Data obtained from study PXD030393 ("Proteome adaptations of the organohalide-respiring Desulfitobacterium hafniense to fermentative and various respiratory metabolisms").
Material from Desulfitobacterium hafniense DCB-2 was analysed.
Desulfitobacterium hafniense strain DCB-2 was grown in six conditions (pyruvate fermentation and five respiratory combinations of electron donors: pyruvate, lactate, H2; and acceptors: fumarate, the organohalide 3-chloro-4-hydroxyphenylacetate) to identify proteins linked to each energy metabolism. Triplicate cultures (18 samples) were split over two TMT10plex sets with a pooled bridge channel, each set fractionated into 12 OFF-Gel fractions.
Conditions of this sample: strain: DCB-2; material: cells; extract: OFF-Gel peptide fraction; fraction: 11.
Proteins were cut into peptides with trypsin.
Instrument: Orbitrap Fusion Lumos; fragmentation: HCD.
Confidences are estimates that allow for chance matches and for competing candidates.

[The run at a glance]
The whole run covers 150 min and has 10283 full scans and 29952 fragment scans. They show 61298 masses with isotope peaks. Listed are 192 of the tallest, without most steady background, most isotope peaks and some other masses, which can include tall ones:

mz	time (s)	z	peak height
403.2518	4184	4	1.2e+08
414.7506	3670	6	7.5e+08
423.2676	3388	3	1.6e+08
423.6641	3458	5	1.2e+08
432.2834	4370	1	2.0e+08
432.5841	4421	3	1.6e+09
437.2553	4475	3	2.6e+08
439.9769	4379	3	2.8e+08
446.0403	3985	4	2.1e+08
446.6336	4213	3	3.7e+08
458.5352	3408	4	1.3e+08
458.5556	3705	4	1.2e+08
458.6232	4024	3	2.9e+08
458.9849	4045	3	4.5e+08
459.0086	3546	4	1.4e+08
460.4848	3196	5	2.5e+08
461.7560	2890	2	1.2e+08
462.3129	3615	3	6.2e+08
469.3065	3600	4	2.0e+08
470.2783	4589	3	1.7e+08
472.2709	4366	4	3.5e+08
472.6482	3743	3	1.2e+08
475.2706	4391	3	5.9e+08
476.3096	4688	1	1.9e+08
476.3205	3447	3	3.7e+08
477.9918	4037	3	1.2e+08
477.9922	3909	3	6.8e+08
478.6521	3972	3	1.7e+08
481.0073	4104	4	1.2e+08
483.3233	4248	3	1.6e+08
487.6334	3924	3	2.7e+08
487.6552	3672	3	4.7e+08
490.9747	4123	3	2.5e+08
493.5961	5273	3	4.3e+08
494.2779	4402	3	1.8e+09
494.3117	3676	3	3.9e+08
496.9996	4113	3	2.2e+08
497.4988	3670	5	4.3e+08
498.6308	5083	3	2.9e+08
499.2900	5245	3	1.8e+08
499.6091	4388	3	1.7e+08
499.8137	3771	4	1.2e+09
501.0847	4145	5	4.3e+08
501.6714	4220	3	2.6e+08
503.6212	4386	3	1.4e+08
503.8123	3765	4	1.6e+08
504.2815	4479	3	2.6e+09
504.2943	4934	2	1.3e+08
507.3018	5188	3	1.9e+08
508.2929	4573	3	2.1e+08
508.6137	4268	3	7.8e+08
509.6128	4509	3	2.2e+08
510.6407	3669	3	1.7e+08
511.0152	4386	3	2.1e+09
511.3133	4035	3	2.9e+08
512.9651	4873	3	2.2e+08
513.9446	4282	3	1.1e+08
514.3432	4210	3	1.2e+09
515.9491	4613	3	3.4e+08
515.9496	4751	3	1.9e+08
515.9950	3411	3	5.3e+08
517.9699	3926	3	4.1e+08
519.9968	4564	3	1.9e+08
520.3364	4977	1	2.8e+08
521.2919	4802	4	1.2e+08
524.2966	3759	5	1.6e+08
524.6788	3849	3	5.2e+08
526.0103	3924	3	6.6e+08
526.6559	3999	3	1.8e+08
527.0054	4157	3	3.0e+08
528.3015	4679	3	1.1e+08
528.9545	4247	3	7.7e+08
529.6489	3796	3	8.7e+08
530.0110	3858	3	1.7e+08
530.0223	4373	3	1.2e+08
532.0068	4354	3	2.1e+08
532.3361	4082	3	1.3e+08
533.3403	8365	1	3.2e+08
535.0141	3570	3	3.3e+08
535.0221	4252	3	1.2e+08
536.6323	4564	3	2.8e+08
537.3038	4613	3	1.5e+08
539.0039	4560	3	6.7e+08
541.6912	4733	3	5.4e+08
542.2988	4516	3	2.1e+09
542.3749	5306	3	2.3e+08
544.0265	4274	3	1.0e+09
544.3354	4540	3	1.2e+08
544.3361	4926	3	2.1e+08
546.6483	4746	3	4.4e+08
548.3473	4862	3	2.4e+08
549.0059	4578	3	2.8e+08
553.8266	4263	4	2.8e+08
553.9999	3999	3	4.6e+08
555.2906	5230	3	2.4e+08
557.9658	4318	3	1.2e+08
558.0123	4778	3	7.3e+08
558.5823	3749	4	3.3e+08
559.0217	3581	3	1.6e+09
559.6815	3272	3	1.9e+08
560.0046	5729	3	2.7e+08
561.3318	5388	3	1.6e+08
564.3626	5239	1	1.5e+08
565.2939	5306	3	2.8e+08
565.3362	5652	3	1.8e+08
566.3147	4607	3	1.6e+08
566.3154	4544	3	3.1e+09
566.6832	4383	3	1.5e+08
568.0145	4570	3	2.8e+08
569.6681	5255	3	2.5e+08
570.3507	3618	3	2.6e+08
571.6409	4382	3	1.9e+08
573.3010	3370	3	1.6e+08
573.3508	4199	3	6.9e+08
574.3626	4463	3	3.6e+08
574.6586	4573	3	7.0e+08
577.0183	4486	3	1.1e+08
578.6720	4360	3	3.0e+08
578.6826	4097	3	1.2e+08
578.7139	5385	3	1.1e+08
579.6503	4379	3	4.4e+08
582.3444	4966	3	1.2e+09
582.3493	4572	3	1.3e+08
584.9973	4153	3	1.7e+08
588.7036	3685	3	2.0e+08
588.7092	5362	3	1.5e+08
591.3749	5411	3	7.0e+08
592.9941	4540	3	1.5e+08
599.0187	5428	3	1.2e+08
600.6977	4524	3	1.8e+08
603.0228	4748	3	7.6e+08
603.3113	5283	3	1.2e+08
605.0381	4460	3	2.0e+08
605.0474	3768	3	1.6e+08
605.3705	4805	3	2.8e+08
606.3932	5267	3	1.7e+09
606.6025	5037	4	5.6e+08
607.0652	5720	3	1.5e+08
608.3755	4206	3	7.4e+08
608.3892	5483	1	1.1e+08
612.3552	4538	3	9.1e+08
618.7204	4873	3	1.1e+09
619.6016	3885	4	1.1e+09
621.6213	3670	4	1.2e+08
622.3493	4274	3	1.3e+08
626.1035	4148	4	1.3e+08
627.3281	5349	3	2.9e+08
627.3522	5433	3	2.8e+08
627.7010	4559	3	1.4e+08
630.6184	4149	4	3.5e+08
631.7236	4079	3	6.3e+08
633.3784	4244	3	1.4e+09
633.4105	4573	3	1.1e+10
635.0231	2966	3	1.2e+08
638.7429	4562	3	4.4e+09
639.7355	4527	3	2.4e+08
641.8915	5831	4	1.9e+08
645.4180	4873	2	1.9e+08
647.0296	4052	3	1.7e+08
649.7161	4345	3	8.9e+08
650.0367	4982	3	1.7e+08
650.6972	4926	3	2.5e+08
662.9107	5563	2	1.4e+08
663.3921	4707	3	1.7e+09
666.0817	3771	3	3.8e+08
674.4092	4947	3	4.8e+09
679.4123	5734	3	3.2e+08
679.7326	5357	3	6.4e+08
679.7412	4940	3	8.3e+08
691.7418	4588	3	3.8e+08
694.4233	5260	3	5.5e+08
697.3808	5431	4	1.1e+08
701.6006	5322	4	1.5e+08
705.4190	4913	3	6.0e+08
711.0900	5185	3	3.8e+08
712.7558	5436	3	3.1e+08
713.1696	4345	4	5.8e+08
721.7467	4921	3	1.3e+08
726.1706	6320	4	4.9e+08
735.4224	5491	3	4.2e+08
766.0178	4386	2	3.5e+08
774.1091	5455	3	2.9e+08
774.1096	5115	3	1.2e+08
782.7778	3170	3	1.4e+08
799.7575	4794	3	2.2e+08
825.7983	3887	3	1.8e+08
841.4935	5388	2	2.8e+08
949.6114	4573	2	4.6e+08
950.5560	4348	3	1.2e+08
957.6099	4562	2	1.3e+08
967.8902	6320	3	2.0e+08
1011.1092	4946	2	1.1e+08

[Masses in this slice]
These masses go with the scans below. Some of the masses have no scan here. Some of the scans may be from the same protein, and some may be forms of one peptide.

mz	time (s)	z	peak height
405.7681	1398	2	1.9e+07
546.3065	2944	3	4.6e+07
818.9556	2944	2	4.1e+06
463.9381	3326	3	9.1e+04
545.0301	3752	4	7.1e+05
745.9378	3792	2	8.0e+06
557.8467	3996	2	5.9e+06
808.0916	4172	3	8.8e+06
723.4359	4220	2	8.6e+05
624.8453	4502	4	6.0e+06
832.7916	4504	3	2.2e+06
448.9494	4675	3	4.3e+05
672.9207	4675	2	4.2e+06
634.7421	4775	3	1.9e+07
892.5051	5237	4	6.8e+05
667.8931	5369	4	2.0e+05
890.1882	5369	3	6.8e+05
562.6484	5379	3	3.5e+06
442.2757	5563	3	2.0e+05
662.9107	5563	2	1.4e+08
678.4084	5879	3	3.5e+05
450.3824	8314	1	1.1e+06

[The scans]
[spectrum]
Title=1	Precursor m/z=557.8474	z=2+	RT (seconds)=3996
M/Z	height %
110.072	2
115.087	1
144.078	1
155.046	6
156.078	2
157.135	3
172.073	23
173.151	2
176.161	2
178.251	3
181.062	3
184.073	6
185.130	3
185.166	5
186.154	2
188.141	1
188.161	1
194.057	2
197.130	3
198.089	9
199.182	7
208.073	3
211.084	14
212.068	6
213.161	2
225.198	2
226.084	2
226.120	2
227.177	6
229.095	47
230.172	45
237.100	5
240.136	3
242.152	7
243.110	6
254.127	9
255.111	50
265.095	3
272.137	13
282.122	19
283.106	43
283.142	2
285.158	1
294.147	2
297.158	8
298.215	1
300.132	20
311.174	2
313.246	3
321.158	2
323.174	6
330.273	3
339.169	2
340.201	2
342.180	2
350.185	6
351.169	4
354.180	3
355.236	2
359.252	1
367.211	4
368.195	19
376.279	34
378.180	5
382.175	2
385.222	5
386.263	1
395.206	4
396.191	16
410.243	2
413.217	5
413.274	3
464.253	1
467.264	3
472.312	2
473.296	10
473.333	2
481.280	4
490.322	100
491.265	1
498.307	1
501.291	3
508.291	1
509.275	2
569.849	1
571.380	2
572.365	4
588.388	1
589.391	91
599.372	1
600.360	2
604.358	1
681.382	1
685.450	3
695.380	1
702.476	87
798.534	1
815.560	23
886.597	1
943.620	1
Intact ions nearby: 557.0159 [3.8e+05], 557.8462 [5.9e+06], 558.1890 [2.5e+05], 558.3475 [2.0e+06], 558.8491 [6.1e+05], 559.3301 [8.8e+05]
Labelled peaks: 376.28 is y1 +K[TMT6plex] | 490.32 is y2 +N | 589.39 is y3 +V | 702.48 is y4 +L | 815.56 is y5 +I | 886.60 is y6 +A | 943.62 is y7 +G | 472.31 is y7^2 | 172.07 is b2 +GN | 229.10 is b3 +G | 300.13 is b4 +A | 413.22 is b5 +I | 359.25 is y1-17 | 473.30 is y2-17 | 571.38 is y3-18 | 572.37 is y3-17 | 685.45 is y4-17 | 798.53 is y5-17 | 155.05 is b2-17 | 211.08 is b3-18 | 212.07 is b3-17 | 282.12 is b4-18 | 283.11 is b4-17 | 395.21 is b5-18 | 396.19 is b5-17 | 508.29 is b6-18 | 509.28 is b6-17 | 144.08 is a2 | 272.14 is a4 | 385.22 is a5 | 157.14 is internal AI-28 | 185.13 is internal AI | 185.17 is internal LV-28 | 199.18 is internal IL-28 | 213.16 is internal LV | 227.18 is internal IL | 242.15 is internal GAI | 243.11 is internal NGA | 298.22 is internal AIL | 355.24 is internal GAIL | 230.17 is tag ion
ID: GNGAILVNK[TMT6plex]
Posterior probability: 99%

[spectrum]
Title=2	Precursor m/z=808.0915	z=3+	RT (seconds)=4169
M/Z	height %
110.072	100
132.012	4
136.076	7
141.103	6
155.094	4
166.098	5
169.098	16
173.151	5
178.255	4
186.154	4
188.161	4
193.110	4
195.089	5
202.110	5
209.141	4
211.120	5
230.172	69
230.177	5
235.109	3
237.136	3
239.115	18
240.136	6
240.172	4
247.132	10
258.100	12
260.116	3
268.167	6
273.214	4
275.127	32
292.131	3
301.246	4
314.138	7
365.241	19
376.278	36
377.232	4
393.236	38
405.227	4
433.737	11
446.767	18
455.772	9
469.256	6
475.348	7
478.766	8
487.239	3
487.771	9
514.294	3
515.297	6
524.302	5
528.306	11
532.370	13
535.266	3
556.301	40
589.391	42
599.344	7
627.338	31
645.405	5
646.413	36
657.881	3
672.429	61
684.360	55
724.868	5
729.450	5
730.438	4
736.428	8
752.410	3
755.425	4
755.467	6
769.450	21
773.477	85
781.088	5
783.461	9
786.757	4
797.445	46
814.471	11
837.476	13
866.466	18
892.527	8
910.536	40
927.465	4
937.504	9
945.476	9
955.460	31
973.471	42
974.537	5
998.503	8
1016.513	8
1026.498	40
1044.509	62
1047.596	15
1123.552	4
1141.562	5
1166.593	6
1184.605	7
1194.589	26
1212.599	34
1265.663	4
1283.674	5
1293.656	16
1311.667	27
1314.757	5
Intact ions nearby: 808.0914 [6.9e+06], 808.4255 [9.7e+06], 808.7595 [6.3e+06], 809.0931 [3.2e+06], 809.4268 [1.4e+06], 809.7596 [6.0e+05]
Labelled peaks: no assignments
ID: unassigned

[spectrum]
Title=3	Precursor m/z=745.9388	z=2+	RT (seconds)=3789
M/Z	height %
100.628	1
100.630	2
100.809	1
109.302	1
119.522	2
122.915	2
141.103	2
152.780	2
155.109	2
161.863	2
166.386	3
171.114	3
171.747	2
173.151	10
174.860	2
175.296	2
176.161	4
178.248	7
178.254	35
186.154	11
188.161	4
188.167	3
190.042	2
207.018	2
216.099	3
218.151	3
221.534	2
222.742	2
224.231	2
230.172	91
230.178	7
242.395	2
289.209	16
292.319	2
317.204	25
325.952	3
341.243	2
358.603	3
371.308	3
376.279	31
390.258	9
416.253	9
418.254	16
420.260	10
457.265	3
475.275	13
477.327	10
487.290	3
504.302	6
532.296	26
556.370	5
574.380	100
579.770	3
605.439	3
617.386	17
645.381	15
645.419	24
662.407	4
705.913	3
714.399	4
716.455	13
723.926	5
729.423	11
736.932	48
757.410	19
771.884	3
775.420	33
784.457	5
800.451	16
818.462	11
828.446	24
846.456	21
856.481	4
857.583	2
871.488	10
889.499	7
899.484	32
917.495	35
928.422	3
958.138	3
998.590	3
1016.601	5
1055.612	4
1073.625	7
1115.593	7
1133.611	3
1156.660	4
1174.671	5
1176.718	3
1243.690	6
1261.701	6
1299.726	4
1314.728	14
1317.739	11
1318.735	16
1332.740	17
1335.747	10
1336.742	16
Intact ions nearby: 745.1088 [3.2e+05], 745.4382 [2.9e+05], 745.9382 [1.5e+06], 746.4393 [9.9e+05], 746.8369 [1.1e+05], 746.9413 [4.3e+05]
Labelled peaks: no assignments
ID: no peptide assigned

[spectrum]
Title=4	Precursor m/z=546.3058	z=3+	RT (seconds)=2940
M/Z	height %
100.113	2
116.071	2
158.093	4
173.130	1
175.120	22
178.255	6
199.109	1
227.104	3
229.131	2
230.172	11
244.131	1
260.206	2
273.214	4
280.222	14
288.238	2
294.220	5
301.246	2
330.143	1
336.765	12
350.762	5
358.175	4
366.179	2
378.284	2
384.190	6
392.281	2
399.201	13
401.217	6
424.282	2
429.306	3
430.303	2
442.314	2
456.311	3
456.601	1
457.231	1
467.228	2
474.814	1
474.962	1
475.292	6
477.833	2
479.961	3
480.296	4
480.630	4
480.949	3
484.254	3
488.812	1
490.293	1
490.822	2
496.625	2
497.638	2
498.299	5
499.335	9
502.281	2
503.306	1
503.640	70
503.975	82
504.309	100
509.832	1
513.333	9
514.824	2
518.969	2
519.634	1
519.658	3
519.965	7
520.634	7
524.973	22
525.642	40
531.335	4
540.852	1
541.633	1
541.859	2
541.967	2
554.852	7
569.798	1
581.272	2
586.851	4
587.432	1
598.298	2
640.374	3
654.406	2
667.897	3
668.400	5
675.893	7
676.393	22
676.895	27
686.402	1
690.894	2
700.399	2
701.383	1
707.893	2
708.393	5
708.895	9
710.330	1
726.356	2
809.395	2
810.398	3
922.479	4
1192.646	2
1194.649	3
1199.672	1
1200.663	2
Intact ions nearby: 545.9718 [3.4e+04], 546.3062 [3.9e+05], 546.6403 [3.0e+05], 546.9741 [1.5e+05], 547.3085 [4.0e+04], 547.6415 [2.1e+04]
Labelled peaks: 175.12 is y1 +R | 401.22 is y3 +PE | 587.43 is b1 +[TMT6plex]-K[TMT6plex] | 294.22 is b1^2 | 350.76 is b2^2 +L | 424.28 is b3^2 +M[Oxidation] | 158.09 is y1-17 | 384.19 is y3-17 | 484.25 is y4-64 | 598.30 is y5-64 | 726.36 is y6-64 | 524.97 is parent-64^3 | 230.17 is tag ion
ID: [TMT6plex]-K[TMT6plex]LM[Oxidation]QNM[Oxidation]PER
Posterior probability: 90%

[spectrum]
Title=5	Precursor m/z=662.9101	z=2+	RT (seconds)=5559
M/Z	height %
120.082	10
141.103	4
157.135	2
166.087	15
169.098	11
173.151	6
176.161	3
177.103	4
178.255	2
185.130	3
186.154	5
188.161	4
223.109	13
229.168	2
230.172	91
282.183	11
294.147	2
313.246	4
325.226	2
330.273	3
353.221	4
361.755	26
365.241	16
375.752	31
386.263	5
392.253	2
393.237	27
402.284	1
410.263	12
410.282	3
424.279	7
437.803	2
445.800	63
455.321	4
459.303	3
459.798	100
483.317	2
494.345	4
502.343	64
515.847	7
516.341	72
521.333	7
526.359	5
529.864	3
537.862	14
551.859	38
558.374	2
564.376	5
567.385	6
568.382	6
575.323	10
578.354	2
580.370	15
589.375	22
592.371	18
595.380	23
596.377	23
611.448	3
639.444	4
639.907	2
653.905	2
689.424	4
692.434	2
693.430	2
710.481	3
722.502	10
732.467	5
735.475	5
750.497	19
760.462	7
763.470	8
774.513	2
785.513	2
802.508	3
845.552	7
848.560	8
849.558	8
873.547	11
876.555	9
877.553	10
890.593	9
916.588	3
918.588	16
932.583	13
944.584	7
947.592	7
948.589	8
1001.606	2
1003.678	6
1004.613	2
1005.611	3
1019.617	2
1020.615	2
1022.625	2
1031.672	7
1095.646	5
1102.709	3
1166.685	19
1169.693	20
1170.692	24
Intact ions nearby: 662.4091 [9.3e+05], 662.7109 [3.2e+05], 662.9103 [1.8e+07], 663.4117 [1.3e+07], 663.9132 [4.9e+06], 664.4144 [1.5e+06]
Labelled peaks: 166.09 is y1 +F | 223.11 is y2 +G | 294.15 is y3 +A | 575.32 is y6 +PAL | 932.58 is y7 +K[TMT6plex] | 393.24 is b1 +[TMT6plex]-Y | 750.50 is b2 +K[TMT6plex] | 918.59 is b4 +PA | 459.80 is b4^2 | 1031.67 is b5 +L | 516.34 is b5^2 | 1102.71 is b6 +A | 551.86 is b6^2 | 580.37 is b7^2 +G | 365.24 is a1 | 722.50 is a2 | 890.59 is a4 | 1003.68 is a5 | 653.91 is parent-18^2 | 282.18 is internal PAL | 353.22 is internal PALA | 526.36 is internal K[TMT6plex]PA | 639.44 is internal K[TMT6plex]PAL | 120.08 is imm F | 230.17 is tag ion
ID: [TMT6plex]-YK[TMT6plex]PALAGF
Posterior probability: 98%

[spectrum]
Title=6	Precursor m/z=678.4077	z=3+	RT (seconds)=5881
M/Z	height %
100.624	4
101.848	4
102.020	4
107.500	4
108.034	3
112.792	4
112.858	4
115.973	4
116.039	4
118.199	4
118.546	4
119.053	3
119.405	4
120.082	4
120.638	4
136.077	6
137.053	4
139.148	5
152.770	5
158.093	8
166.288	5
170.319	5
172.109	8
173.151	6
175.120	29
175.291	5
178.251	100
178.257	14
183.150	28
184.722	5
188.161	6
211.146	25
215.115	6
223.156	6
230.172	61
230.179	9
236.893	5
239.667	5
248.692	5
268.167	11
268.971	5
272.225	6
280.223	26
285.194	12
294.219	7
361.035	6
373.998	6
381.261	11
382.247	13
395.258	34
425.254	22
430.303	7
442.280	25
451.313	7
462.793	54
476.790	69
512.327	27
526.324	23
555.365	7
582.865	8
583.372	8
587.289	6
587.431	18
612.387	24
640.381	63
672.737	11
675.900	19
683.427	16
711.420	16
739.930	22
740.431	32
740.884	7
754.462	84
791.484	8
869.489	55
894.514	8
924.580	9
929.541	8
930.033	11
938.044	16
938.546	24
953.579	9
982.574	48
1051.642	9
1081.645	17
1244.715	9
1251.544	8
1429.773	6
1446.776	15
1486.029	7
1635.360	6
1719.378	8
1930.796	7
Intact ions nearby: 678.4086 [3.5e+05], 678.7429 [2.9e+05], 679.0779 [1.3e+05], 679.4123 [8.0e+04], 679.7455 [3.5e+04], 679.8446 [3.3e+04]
Labelled peaks: 175.12 is y1 +R | 442.28 is y4 +PLG | 555.37 is y5 +L | 612.39 is y6 +G | 683.43 is y7 +A | 754.46 is y8 +A | 869.49 is y9 +D | 982.57 is y10 +I | 1081.65 is y11 +V | 1244.72 is y12 +Y | 1446.78 is y13 +W[Oxidation] | 587.43 is b1 +[TMT6plex]-K[TMT6plex] | 294.22 is b1^2 | 395.26 is b2^2 +W[Oxidation] | 476.79 is b3^2 +Y | 1051.64 is b4 +V | 526.32 is b4^2 | 582.87 is b5^2 +I | 640.38 is b6^2 +D | 675.90 is b7^2 +A | 711.42 is b8^2 +A | 739.93 is b9^2 +G | 158.09 is y1-17 | 215.12 is y2-17 | 425.25 is y4-17 | 924.58 is a3 | 672.74 is parent-17^3 | 183.15 is internal LP-28 | 211.15 is internal LP | 268.17 is internal GLP | 136.08 is imm Y | 230.17 is tag ion | 583.37 is b5^2 isotope | 740.43 is b9^2 isotope
ID: [TMT6plex]-K[TMT6plex]W[Oxidation]YVIDAAGLPLGR
Posterior probability: 90%

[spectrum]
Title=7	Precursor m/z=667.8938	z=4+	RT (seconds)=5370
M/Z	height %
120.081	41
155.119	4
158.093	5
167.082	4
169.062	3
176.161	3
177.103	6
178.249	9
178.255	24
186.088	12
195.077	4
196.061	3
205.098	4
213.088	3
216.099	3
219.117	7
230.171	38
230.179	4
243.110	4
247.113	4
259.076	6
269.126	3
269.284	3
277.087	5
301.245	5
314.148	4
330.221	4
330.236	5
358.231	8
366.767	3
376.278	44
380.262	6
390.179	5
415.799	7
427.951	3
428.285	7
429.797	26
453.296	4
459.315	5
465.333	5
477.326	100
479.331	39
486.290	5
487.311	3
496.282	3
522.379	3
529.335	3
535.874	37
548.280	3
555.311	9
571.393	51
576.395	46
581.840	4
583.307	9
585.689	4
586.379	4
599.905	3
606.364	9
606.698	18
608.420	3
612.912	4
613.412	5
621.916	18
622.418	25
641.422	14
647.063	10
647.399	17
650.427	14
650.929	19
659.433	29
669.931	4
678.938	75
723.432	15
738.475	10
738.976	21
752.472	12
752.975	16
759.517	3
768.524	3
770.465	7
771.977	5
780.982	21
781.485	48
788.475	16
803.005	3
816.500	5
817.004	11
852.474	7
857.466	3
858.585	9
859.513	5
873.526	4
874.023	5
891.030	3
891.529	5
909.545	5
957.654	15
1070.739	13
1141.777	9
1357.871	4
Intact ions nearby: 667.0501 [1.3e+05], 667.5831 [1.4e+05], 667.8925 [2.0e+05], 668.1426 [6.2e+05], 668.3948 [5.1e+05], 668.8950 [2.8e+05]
Labelled peaks: 376.28 is y1 +K[TMT6plex] | 477.33 is y2 +T | 576.40 is y3 +V | 723.43 is y4 +M[Oxidation] | 852.47 is y5 +E | 583.31 is y9^2 | 759.52 is b3 +[TMT6plex]-TK[TMT6plex]A | 380.26 is b3^2 | 858.59 is b4 +V | 429.80 is b4^2 | 957.65 is b5 +V | 479.33 is b5^2 | 1070.74 is b6 +L | 535.87 is b6^2 | 1141.78 is b7 +A | 571.39 is b7^2 | 621.92 is b8^2 +T | 650.43 is b9^2 +G | 678.94 is b10^2 +G | 752.47 is b11^2 +F | 780.98 is b12^2 +G | 816.50 is b13^2 +A | 873.53 is b14^2 +N | 459.32 is y2-18 | 659.43 is y4-64 | 788.48 is y5-64 | 859.51 is y6-64 | 612.91 is b8-18^2 | 641.42 is b9-18^2 | 669.93 is b10-18^2 | 771.98 is b12-18^2 | 158.09 is internal AN-28 | 177.10 is internal GF-28 | 186.09 is internal AN | 205.10 is internal GF | 216.10 is internal TGG | 219.12 is internal M[Oxidation]V-28 | 243.11 is internal GAN | 247.11 is internal M[Oxidation]V | 259.08 is internal EM[Oxidation]-18 | 277.09 is internal EM[Oxidation] | 314.15 is internal GANA | 390.18 is internal FGAN | 120.08 is imm F | 230.17 is tag ion | 613.41 is b8-18^2 isotope | 622.42 is b8^2 isotope | 650.93 is b9^2 isotope | 752.98 is b11^2 isotope | 874.02 is b14^2 isotope
ID: [TMT6plex]-TK[TMT6plex]AVVLATGGFGANAEM[Oxidation]VTK[TMT6plex]
Posterior probability: 99%

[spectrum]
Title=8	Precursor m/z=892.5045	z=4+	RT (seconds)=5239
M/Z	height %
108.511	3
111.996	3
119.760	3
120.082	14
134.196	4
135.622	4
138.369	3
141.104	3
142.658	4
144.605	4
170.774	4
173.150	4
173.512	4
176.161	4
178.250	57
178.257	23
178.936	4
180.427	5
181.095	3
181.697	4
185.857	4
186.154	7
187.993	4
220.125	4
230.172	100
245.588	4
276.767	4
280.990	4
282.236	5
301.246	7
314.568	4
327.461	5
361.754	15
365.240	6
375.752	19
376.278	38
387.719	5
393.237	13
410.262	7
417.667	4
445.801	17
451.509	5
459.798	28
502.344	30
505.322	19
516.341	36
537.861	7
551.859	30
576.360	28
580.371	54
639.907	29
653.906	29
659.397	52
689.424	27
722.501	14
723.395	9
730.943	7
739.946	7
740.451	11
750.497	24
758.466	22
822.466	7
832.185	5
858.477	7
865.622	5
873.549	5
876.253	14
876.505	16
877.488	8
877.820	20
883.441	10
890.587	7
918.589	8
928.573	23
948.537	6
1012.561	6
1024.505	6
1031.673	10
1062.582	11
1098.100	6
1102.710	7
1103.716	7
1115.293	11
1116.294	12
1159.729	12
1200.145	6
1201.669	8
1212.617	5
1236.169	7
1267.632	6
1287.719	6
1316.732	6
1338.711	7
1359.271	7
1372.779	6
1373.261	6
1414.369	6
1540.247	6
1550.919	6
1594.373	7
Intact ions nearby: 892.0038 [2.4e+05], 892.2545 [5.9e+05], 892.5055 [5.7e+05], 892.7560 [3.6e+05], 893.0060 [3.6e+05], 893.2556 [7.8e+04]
Labelled peaks: 376.28 is y1 +K[TMT6plex] | 505.32 is y2 +E | 576.36 is y3 +A | 393.24 is b1 +[TMT6plex]-Y | 750.50 is b2 +K[TMT6plex] | 375.75 is b2^2 | 918.59 is b4 +PA | 459.80 is b4^2 | 1031.67 is b5 +L | 516.34 is b5^2 | 1102.71 is b6 +A | 551.86 is b6^2 | 1159.73 is b7 +G | 580.37 is b7^2 | 653.91 is b8^2 +F | 689.42 is b9^2 +A | 739.95 is b10^2 +T | 730.94 is b10-18^2 | 365.24 is a1 | 722.50 is a2 | 120.08 is imm F | 230.17 is tag ion | 740.45 is b10^2 isotope | 1103.72 is b6 isotope
ID: [TMT6plex]-YK[TMT6plex]PALAGFATTN[Deamidated]HK[TMT6plex]GATGDGIVMAEK[TMT6plex] with an M+1 precursor
Posterior probability: 75%
Other contenders: [TMT6plex]-YK[TMT6plex]PALAGFATTNHK[TMT6plex]GATGDGIVMAEK[TMT6plex] with an M+2 precursor, probability 10%
The extra dalton could be deamidation or an isotope peak.

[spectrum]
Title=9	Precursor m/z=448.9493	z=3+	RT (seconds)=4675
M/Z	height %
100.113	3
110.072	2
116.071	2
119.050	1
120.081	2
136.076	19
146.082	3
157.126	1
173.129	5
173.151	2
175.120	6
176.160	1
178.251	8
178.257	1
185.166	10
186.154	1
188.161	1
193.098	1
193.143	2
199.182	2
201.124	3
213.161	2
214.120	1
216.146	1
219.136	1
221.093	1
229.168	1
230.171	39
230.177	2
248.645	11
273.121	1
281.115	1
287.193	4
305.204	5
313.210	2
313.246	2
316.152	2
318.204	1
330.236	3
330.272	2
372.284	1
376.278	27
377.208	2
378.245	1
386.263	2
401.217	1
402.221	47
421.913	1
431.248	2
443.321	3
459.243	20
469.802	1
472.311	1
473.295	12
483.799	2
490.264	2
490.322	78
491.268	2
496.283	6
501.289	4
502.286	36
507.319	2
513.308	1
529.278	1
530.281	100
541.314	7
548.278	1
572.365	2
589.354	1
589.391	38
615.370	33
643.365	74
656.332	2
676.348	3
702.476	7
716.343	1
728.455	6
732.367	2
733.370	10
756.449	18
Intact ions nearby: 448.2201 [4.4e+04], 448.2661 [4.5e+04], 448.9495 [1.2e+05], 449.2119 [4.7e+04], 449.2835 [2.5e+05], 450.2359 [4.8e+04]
Relative to scan 1, this peptide measures about 230.15 Da heavier. Recurring here: scan 1's y1, y2, y3, y4 and y7^2. Moved by the same mass: scan 1's b2 to 402.22, b3 to 459.24, b4 to 530.28, b5 to 643.37.
Labelled peaks: 376.28 is y1 +K[TMT6plex] | 490.32 is y2 +N | 589.39 is y3 +V | 702.48 is y4 +L | 472.31 is y7^2 +GAI | 287.19 is b1 +[TMT6plex]-G | 402.22 is b2 +N[Deamidated] | 459.24 is b3 +G | 530.28 is b4 +A | 643.37 is b5 +I | 756.45 is b6 +L | 473.30 is y2-17 | 572.37 is y3-17 | 431.25 is a3 | 502.29 is a4 | 615.37 is a5 | 728.46 is a6 | 185.17 is internal LV-28 | 213.16 is internal LV | 214.12 is internal VN | 230.17 is tag ion
ID: [TMT6plex]-GN[Deamidated]GAILVNK[TMT6plex]
Posterior probability: 99%

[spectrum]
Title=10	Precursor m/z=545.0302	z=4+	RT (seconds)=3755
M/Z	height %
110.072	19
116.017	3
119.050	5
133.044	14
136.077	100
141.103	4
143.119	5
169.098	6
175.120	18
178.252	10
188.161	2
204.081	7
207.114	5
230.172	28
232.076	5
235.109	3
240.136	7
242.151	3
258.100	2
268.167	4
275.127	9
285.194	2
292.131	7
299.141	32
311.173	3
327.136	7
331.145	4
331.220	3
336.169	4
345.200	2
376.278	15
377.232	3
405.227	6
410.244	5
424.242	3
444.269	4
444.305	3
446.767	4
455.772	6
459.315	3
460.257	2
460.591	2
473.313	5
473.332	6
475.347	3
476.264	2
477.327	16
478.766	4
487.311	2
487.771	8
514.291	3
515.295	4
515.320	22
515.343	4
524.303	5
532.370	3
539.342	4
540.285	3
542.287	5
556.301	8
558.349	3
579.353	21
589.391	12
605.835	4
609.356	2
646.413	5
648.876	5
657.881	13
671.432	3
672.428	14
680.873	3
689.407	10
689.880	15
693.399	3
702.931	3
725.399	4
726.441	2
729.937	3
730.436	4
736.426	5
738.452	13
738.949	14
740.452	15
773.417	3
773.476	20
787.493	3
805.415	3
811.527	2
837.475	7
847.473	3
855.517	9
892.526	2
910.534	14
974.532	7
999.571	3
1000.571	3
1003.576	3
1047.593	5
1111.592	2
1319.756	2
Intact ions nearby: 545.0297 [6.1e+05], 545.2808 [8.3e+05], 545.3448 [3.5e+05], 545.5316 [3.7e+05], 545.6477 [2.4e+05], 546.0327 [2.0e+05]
Labelled peaks: 376.28 is y1 +K[TMT6plex] | 475.35 is y2 +V | 532.37 is y3 +G | 589.39 is y4 +G | 736.43 is y5 +M[Oxidation] | 837.48 is y6 +T | 974.53 is y7 +H | 487.77 is y7^2 | 1111.59 is y8 +H | 556.30 is y8^2 | 605.84 is y9^2 +V | 689.88 is y11^2 +PA | 460.26 is y11^3 | 725.40 is y12^2 +A | 805.42 is y13^2 +C[Carbamidomethyl] | 327.14 is b2 +YY | 515.34 is y3-17 | 672.43 is y5-64 | 773.48 is y6-64 | 910.53 is y7-64 | 455.77 is y7-64^2 | 478.77 is y7-18^2 | 1047.59 is y8-64 | 524.30 is y8-64^2 | 657.88 is y11-64^2 | 680.87 is y11-18^2 | 693.40 is y12-64^2 | 773.42 is y13-64^2 | 299.14 is a2 | 240.14 is internal APA | 242.15 is internal AGL | 268.17 is internal PAV | 292.13 is internal YAG | 331.15 is internal GLC[Carbamidomethyl] | 405.23 is internal PAVH | 542.29 is internal PAVHH | 110.07 is imm H | 133.04 is imm C(cam) | 136.08 is imm Y | 230.17 is tag ion | 460.59 is y11^3 isotope
ID: YYAGLC[Carbamidomethyl]APAVHHTM[Oxidation]GGVK[TMT6plex]
Posterior probability: 99%

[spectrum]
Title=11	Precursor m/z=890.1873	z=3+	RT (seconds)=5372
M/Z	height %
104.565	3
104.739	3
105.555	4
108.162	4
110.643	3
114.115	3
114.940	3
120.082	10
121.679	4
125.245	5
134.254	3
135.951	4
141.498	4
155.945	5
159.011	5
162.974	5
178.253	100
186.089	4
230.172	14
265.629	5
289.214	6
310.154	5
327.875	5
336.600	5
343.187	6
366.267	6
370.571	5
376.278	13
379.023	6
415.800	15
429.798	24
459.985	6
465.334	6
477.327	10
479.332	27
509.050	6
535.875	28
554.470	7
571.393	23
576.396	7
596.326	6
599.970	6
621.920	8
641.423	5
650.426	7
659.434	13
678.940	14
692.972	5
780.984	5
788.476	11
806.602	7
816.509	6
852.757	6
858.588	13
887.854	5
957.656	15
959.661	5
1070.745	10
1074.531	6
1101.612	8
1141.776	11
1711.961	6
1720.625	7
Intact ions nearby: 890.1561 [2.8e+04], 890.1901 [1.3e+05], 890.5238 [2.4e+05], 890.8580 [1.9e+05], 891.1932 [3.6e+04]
Same neutral mass as scan 7, in a different charge state and at about the same time. The peaks in common include that scan's b8^2, b9^2, b10^2, b12^2, b13^2, y1, y2 and y3.
Labelled peaks: 376.28 is y1 +K[TMT6plex] | 477.33 is y2 +T | 576.40 is y3 +V | 858.59 is b4 | 429.80 is b4^2 | 957.66 is b5 +V | 479.33 is b5^2 | 1070.75 is b6 +L | 535.88 is b6^2 | 1141.78 is b7 +A | 571.39 is b7^2 | 621.92 is b8^2 +T | 650.43 is b9^2 +G | 678.94 is b10^2 +G | 780.98 is b12^2 +FG | 816.51 is b13^2 +A | 659.43 is y4-64 | 788.48 is y5-64 | 1101.61 is y9-64 | 641.42 is b9-18^2 | 186.09 is internal AN | 120.08 is imm F | 230.17 is tag ion
ID: [TMT6plex]-TK[TMT6plex]AVVLATGGFGANAEM[Oxidation]VTK[TMT6plex]
Posterior probability: 99%

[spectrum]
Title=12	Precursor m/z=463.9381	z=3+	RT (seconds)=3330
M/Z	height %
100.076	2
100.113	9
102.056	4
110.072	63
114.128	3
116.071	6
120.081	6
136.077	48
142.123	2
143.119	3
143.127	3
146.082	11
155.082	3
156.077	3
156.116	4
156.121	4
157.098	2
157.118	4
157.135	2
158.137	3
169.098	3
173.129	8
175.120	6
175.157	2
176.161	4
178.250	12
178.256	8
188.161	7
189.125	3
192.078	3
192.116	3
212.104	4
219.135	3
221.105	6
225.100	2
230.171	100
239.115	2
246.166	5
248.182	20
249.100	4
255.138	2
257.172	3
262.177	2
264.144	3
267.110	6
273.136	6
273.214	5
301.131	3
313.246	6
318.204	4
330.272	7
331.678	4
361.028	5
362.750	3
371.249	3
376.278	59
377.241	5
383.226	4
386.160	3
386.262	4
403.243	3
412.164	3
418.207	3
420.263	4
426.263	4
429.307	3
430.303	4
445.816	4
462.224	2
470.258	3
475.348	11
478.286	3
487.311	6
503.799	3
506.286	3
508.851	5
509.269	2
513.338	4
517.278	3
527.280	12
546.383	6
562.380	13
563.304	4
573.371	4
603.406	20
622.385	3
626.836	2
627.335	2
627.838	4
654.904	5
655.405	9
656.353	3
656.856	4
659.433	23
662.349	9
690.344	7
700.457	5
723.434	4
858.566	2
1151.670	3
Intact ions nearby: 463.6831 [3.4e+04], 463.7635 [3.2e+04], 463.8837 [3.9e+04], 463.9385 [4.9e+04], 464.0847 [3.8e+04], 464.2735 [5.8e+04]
Labelled peaks: 376.28 is y1 +K[TMT6plex] | 546.38 is y3 +GL | 603.41 is y4 +G | 700.46 is y5 +P | 383.23 is b1 +[TMT6plex]-H[Oxidation] | 192.12 is b1^2 | 470.26 is b2 +S | 527.28 is b3 +G | 264.14 is b3^2 | 690.34 is b4 +Y | 509.27 is b3-18 | 255.14 is b3-18^2 | 662.35 is a4 | 212.10 is internal PGG | 110.07 is imm H | 136.08 is imm Y | 230.17 is tag ion
ID: [TMT6plex]-H[Oxidation]SGYPGGLK[TMT6plex]
Posterior probability: 90%

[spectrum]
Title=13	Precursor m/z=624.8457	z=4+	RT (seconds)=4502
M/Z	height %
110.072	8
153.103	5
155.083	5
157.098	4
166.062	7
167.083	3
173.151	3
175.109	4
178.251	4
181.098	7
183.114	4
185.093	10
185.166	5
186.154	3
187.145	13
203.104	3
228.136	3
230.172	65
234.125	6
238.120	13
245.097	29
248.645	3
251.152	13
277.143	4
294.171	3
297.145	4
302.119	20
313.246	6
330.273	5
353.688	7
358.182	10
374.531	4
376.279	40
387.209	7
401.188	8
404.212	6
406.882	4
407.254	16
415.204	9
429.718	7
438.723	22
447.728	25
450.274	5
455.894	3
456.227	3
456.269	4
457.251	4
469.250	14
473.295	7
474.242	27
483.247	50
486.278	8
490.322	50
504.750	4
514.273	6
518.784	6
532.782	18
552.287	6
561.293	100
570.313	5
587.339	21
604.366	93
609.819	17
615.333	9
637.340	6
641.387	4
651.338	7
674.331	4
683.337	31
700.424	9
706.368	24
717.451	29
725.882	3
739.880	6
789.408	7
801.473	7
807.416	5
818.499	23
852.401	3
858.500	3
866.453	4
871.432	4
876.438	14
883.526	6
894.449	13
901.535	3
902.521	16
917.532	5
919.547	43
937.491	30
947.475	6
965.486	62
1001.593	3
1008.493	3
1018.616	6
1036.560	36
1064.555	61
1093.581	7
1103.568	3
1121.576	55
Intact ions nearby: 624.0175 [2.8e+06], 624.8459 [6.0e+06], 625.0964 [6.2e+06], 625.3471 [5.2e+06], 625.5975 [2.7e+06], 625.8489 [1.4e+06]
Labelled peaks: 376.28 is y1 +K[TMT6plex] | 490.32 is y2 +N | 604.37 is y3 +N | 717.45 is y4 +L | 818.50 is y5 +T | 919.55 is y6 +T | 1018.62 is y7 +V | 251.15 is b2 +IH | 407.25 is b3 +R | 706.37 is b6 +PSD | 353.69 is b6^2 | 807.42 is b7 +T | 404.21 is b7^2 | 894.45 is b8 +S | 447.73 is b8^2 | 965.49 is b9 +A | 483.25 is b9^2 | 1064.56 is b10 +V | 532.78 is b10^2 | 1121.58 is b11 +G | 561.29 is b11^2 | 374.53 is b11^3 | 609.82 is b12^2 +P | 406.88 is b12^3 | 683.34 is b13^2 +M[Oxidation] | 455.89 is b13^3 | 739.88 is b14^2 +L | 789.41 is b15^2 +V | 473.30 is y2-17 | 587.34 is y3-17 | 294.17 is y3-17^2 | 700.42 is y4-17 | 801.47 is y5-17 | 901.54 is y6-18 | 902.52 is y6-17 | 1001.59 is y7-17 | 1036.56 is y18-18^2 | 876.44 is b8-18 | 438.72 is b8-18^2 | 947.48 is b9-18 | 474.24 is b9-18^2 | 1103.57 is b11-18 | 552.29 is b11-18^2 | 674.33 is b13-18^2 | 866.45 is a8 | 937.49 is a9 | 1093.58 is a11 | 155.08 is internal GP | 157.10 is internal VG | 167.08 is internal PS-18 | 175.11 is internal TT-28 | 185.09 is internal PS | 203.10 is internal TT | 228.14 is internal LN | 245.10 is internal PM[Oxidation] | 302.12 is internal GPM[Oxidation] | 358.18 is internal PM[Oxidation]L | 401.19 is internal VGPM[Oxidation] | 415.20 is internal GPM[Oxidation]L | 456.23 is internal RPSD | 457.25 is internal PM[Oxidation]LV | 110.07 is imm H | 230.17 is tag ion
ID: IHRPSDTSAVGPM[Oxidation]LVTTLNNK[TMT6plex]
Posterior probability: 98%

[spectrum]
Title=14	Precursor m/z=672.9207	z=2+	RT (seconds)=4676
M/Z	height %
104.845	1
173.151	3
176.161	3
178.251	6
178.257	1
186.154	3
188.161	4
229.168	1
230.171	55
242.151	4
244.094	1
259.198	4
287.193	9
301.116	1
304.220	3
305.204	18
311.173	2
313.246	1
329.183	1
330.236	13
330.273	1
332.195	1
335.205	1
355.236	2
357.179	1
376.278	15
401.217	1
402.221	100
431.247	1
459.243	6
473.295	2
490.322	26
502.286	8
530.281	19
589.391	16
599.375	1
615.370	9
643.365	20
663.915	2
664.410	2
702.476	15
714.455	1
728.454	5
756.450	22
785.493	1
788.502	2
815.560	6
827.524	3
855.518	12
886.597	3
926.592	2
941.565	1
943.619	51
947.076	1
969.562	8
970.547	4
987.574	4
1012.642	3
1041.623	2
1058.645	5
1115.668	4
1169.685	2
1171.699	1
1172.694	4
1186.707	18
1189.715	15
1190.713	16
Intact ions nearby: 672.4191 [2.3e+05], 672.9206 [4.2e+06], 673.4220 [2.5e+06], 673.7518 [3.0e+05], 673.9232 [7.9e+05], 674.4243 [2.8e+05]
The same neutral mass as scan 9, at another charge and at about the same time. Shared peaks include scan 9's b3, b4, b5, b6, y1, y2, y3 and y4.
Labelled peaks: 376.28 is y1 +K[TMT6plex] | 490.32 is y2 +N | 589.39 is y3 +V | 702.48 is y4 +L | 815.56 is y5 +I | 886.60 is y6 +A | 943.62 is y7 +G | 1058.65 is y8 +N[Deamidated] | 287.19 is b1 +[TMT6plex]-G | 402.22 is b2 +N[Deamidated] | 459.24 is b3 +G | 530.28 is b4 +A | 643.37 is b5 +I | 756.45 is b6 +L | 855.52 is b7 +V | 969.56 is b8 +N | 473.30 is y2-17 | 926.59 is y7-17 | 1041.62 is y8-17 | 259.20 is a1 | 431.25 is a3 | 502.29 is a4 | 615.37 is a5 | 728.45 is a6 | 827.52 is a7 | 941.57 is a8 | 663.92 is parent-18^2 | 664.41 is parent-17^2 | 242.15 is internal GAI | 244.09 is internal N[Deamidated]GA | 355.24 is internal GAIL | 357.18 is internal N[Deamidated]GAI | 230.17 is tag ion
ID: [TMT6plex]-GN[Deamidated]GAILVNK[TMT6plex]
Posterior probability: 99%

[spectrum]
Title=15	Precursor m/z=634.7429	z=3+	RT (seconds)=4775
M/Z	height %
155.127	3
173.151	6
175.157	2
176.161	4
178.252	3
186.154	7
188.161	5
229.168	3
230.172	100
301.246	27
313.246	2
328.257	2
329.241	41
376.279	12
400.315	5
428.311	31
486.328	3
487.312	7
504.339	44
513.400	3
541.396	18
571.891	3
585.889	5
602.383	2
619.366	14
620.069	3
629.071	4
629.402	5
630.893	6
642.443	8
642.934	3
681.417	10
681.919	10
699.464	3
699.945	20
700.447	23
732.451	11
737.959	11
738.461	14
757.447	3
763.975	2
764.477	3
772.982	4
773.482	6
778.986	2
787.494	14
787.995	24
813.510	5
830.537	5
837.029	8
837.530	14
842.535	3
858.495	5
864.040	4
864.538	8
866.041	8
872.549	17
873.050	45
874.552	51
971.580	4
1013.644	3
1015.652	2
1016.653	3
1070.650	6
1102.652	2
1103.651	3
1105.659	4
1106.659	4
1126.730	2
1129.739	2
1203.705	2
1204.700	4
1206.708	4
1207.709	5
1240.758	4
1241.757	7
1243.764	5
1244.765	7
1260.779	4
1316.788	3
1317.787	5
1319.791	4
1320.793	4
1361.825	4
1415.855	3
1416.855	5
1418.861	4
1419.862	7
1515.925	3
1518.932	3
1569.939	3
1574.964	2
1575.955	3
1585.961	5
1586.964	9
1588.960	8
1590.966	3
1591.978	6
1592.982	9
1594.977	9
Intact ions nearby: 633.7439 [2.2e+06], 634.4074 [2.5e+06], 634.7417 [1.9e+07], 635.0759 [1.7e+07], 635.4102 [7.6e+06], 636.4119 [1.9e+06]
Labelled peaks: 376.28 is y1 +K[TMT6plex] | 504.34 is y2 +Q | 619.37 is y3 +D | 732.45 is y4 +L | 602.38 is y6^2 +NK[TMT6plex] | 1260.78 is y7 +G | 630.89 is y7^2 | 1361.83 is y8 +T | 681.42 is y8^2 | 737.96 is y9^2 +L | 787.49 is y10^2 +V | 329.24 is b1 +[TMT6plex]-V | 428.31 is b2 +V | 541.40 is b3 +L | 642.44 is b4 +T | 699.46 is b5 +G | 813.51 is b6 +N | 585.89 is b7^2 +K[TMT6plex] | 699.95 is b9^2 +LD | 763.98 is b10^2 +Q | 486.33 is y2-18 | 487.31 is y2-17 | 778.99 is y10-17^2 | 301.25 is a1 | 400.32 is a2 | 513.40 is a3 | 629.07 is parent-17^3 | 230.17 is tag ion | 629.40 is parent-17^3 isotope | 681.92 is y8^2 isotope | 700.45 is b9^2 isotope | 738.46 is y9^2 isotope | 764.48 is b10^2 isotope | 788.00 is y10^2 isotope
ID: [TMT6plex]-VVLTGNK[TMT6plex]LDQK[TMT6plex]
Posterior probability: 99%

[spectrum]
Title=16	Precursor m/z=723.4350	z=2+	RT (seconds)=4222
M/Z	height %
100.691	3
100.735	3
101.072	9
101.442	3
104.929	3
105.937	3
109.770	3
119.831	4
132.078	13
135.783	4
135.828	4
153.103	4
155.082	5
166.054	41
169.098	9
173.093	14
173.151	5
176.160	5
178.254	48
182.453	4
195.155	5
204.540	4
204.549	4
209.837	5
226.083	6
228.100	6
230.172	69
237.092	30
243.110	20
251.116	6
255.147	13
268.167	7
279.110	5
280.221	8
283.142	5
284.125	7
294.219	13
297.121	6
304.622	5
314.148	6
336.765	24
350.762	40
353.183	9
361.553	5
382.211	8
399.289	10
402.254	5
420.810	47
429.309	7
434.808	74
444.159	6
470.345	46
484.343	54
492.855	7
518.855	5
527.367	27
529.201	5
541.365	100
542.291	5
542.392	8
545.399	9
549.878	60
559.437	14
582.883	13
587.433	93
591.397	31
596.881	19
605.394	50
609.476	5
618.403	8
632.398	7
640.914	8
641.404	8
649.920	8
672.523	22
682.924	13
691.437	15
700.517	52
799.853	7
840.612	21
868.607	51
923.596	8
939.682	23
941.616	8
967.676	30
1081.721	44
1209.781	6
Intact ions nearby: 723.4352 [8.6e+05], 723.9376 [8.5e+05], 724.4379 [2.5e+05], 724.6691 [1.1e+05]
Labelled peaks: 166.05 is y1 +M[Oxidation] | 237.09 is y2 +A | 587.43 is b1 +[TMT6plex]-K[TMT6plex] | 700.52 is b2 +L | 868.61 is b4 +PA | 434.81 is b4^2 | 967.68 is b5 +V | 484.34 is b5^2 | 1081.72 is b6 +N | 541.37 is b6^2 | 1209.78 is b7 +Q | 605.39 is b7^2 | 640.91 is b8^2 +A | 173.09 is y2-64 | 596.88 is b7-17^2 | 632.40 is b8-17^2 | 559.44 is a1 | 672.52 is a2 | 840.61 is a4 | 939.68 is a5 | 691.44 is parent-64^2 | 169.10 is internal PA | 243.11 is internal NQ | 268.17 is internal PAV | 314.15 is internal NQA | 382.21 is internal PAVN | 101.07 is imm Q | 230.17 is tag ion
ID: [TMT6plex]-K[TMT6plex]LPAVNQAM[Oxidation]
Posterior probability: 99%

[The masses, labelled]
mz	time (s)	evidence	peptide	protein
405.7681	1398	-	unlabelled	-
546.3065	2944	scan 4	[TMT6plex]-K[TMT6plex]LM[Oxidation]QNM[Oxidation]PER	rplM
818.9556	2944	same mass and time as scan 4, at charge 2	[TMT6plex]-K[TMT6plex]LM[Oxidation]QNM[Oxidation]PER	rplM
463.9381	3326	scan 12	[TMT6plex]-H[Oxidation]SGYPGGLK[TMT6plex]	rplM
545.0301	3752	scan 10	YYAGLC[Carbamidomethyl]APAVHHTM[Oxidation]GGVK[TMT6plex]	Urocanate reductase (B8FUP4)
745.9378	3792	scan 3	unlabelled	-
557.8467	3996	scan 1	GNGAILVNK[TMT6plex]	Urocanate reductase (B8FUP4)
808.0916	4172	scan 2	unlabelled	-
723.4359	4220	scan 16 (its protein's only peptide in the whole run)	[TMT6plex]-K[TMT6plex]LPAVNQAM[Oxidation]	L-serine deaminase (B8FS64) (rests on one peptide)
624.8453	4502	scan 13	IHRPSDTSAVGPM[Oxidation]LVTTLNNK[TMT6plex]	Urocanate reductase (B8FUP4)
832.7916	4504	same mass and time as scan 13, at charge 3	IHRPSDTSAVGPM[Oxidation]LVTTLNNK[TMT6plex]	Urocanate reductase (B8FUP4)
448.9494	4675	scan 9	[TMT6plex]-GN[Deamidated]GAILVNK[TMT6plex]	Urocanate reductase (B8FUP4)
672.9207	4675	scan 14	[TMT6plex]-GN[Deamidated]GAILVNK[TMT6plex]	Urocanate reductase (B8FUP4)
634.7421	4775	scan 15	[TMT6plex]-VVLTGNK[TMT6plex]LDQK[TMT6plex]	rplM
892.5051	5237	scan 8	[TMT6plex]-YK[TMT6plex]PALAGFATTN[Deamidated]HK[TMT6plex]GATGDGIVMAEK[TMT6plex] with an M+1 precursor (uncertain)	Urocanate reductase (B8FUP4)
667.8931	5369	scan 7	[TMT6plex]-TK[TMT6plex]AVVLATGGFGANAEM[Oxidation]VTK[TMT6plex]	Urocanate reductase (B8FUP4)
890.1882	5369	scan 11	[TMT6plex]-TK[TMT6plex]AVVLATGGFGANAEM[Oxidation]VTK[TMT6plex]	Urocanate reductase (B8FUP4)
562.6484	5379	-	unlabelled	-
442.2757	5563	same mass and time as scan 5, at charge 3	[TMT6plex]-YK[TMT6plex]PALAGF	Urocanate reductase (B8FUP4)
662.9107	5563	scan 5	[TMT6plex]-YK[TMT6plex]PALAGF	Urocanate reductase (B8FUP4)
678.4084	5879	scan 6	[TMT6plex]-K[TMT6plex]W[Oxidation]YVIDAAGLPLGR	rplM
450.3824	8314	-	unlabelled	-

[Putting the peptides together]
- Scans 1, 5, 7, 8, 9, 10, 11, 13 and 14: 6 peptides of Urocanate reductase (Dhaf_4309, B8FUP4). These scans cover residues 161-181, 222-267, 298-306 and 410-427 of its 598 residues.
- Scans 4, 6, 12 and 15: 4 peptides of Large ribosomal subunit protein uL13 (rplM, B8FW04). These scans cover residues 14-27, 62-72, 77-85 and 91-99 of its 143 residues.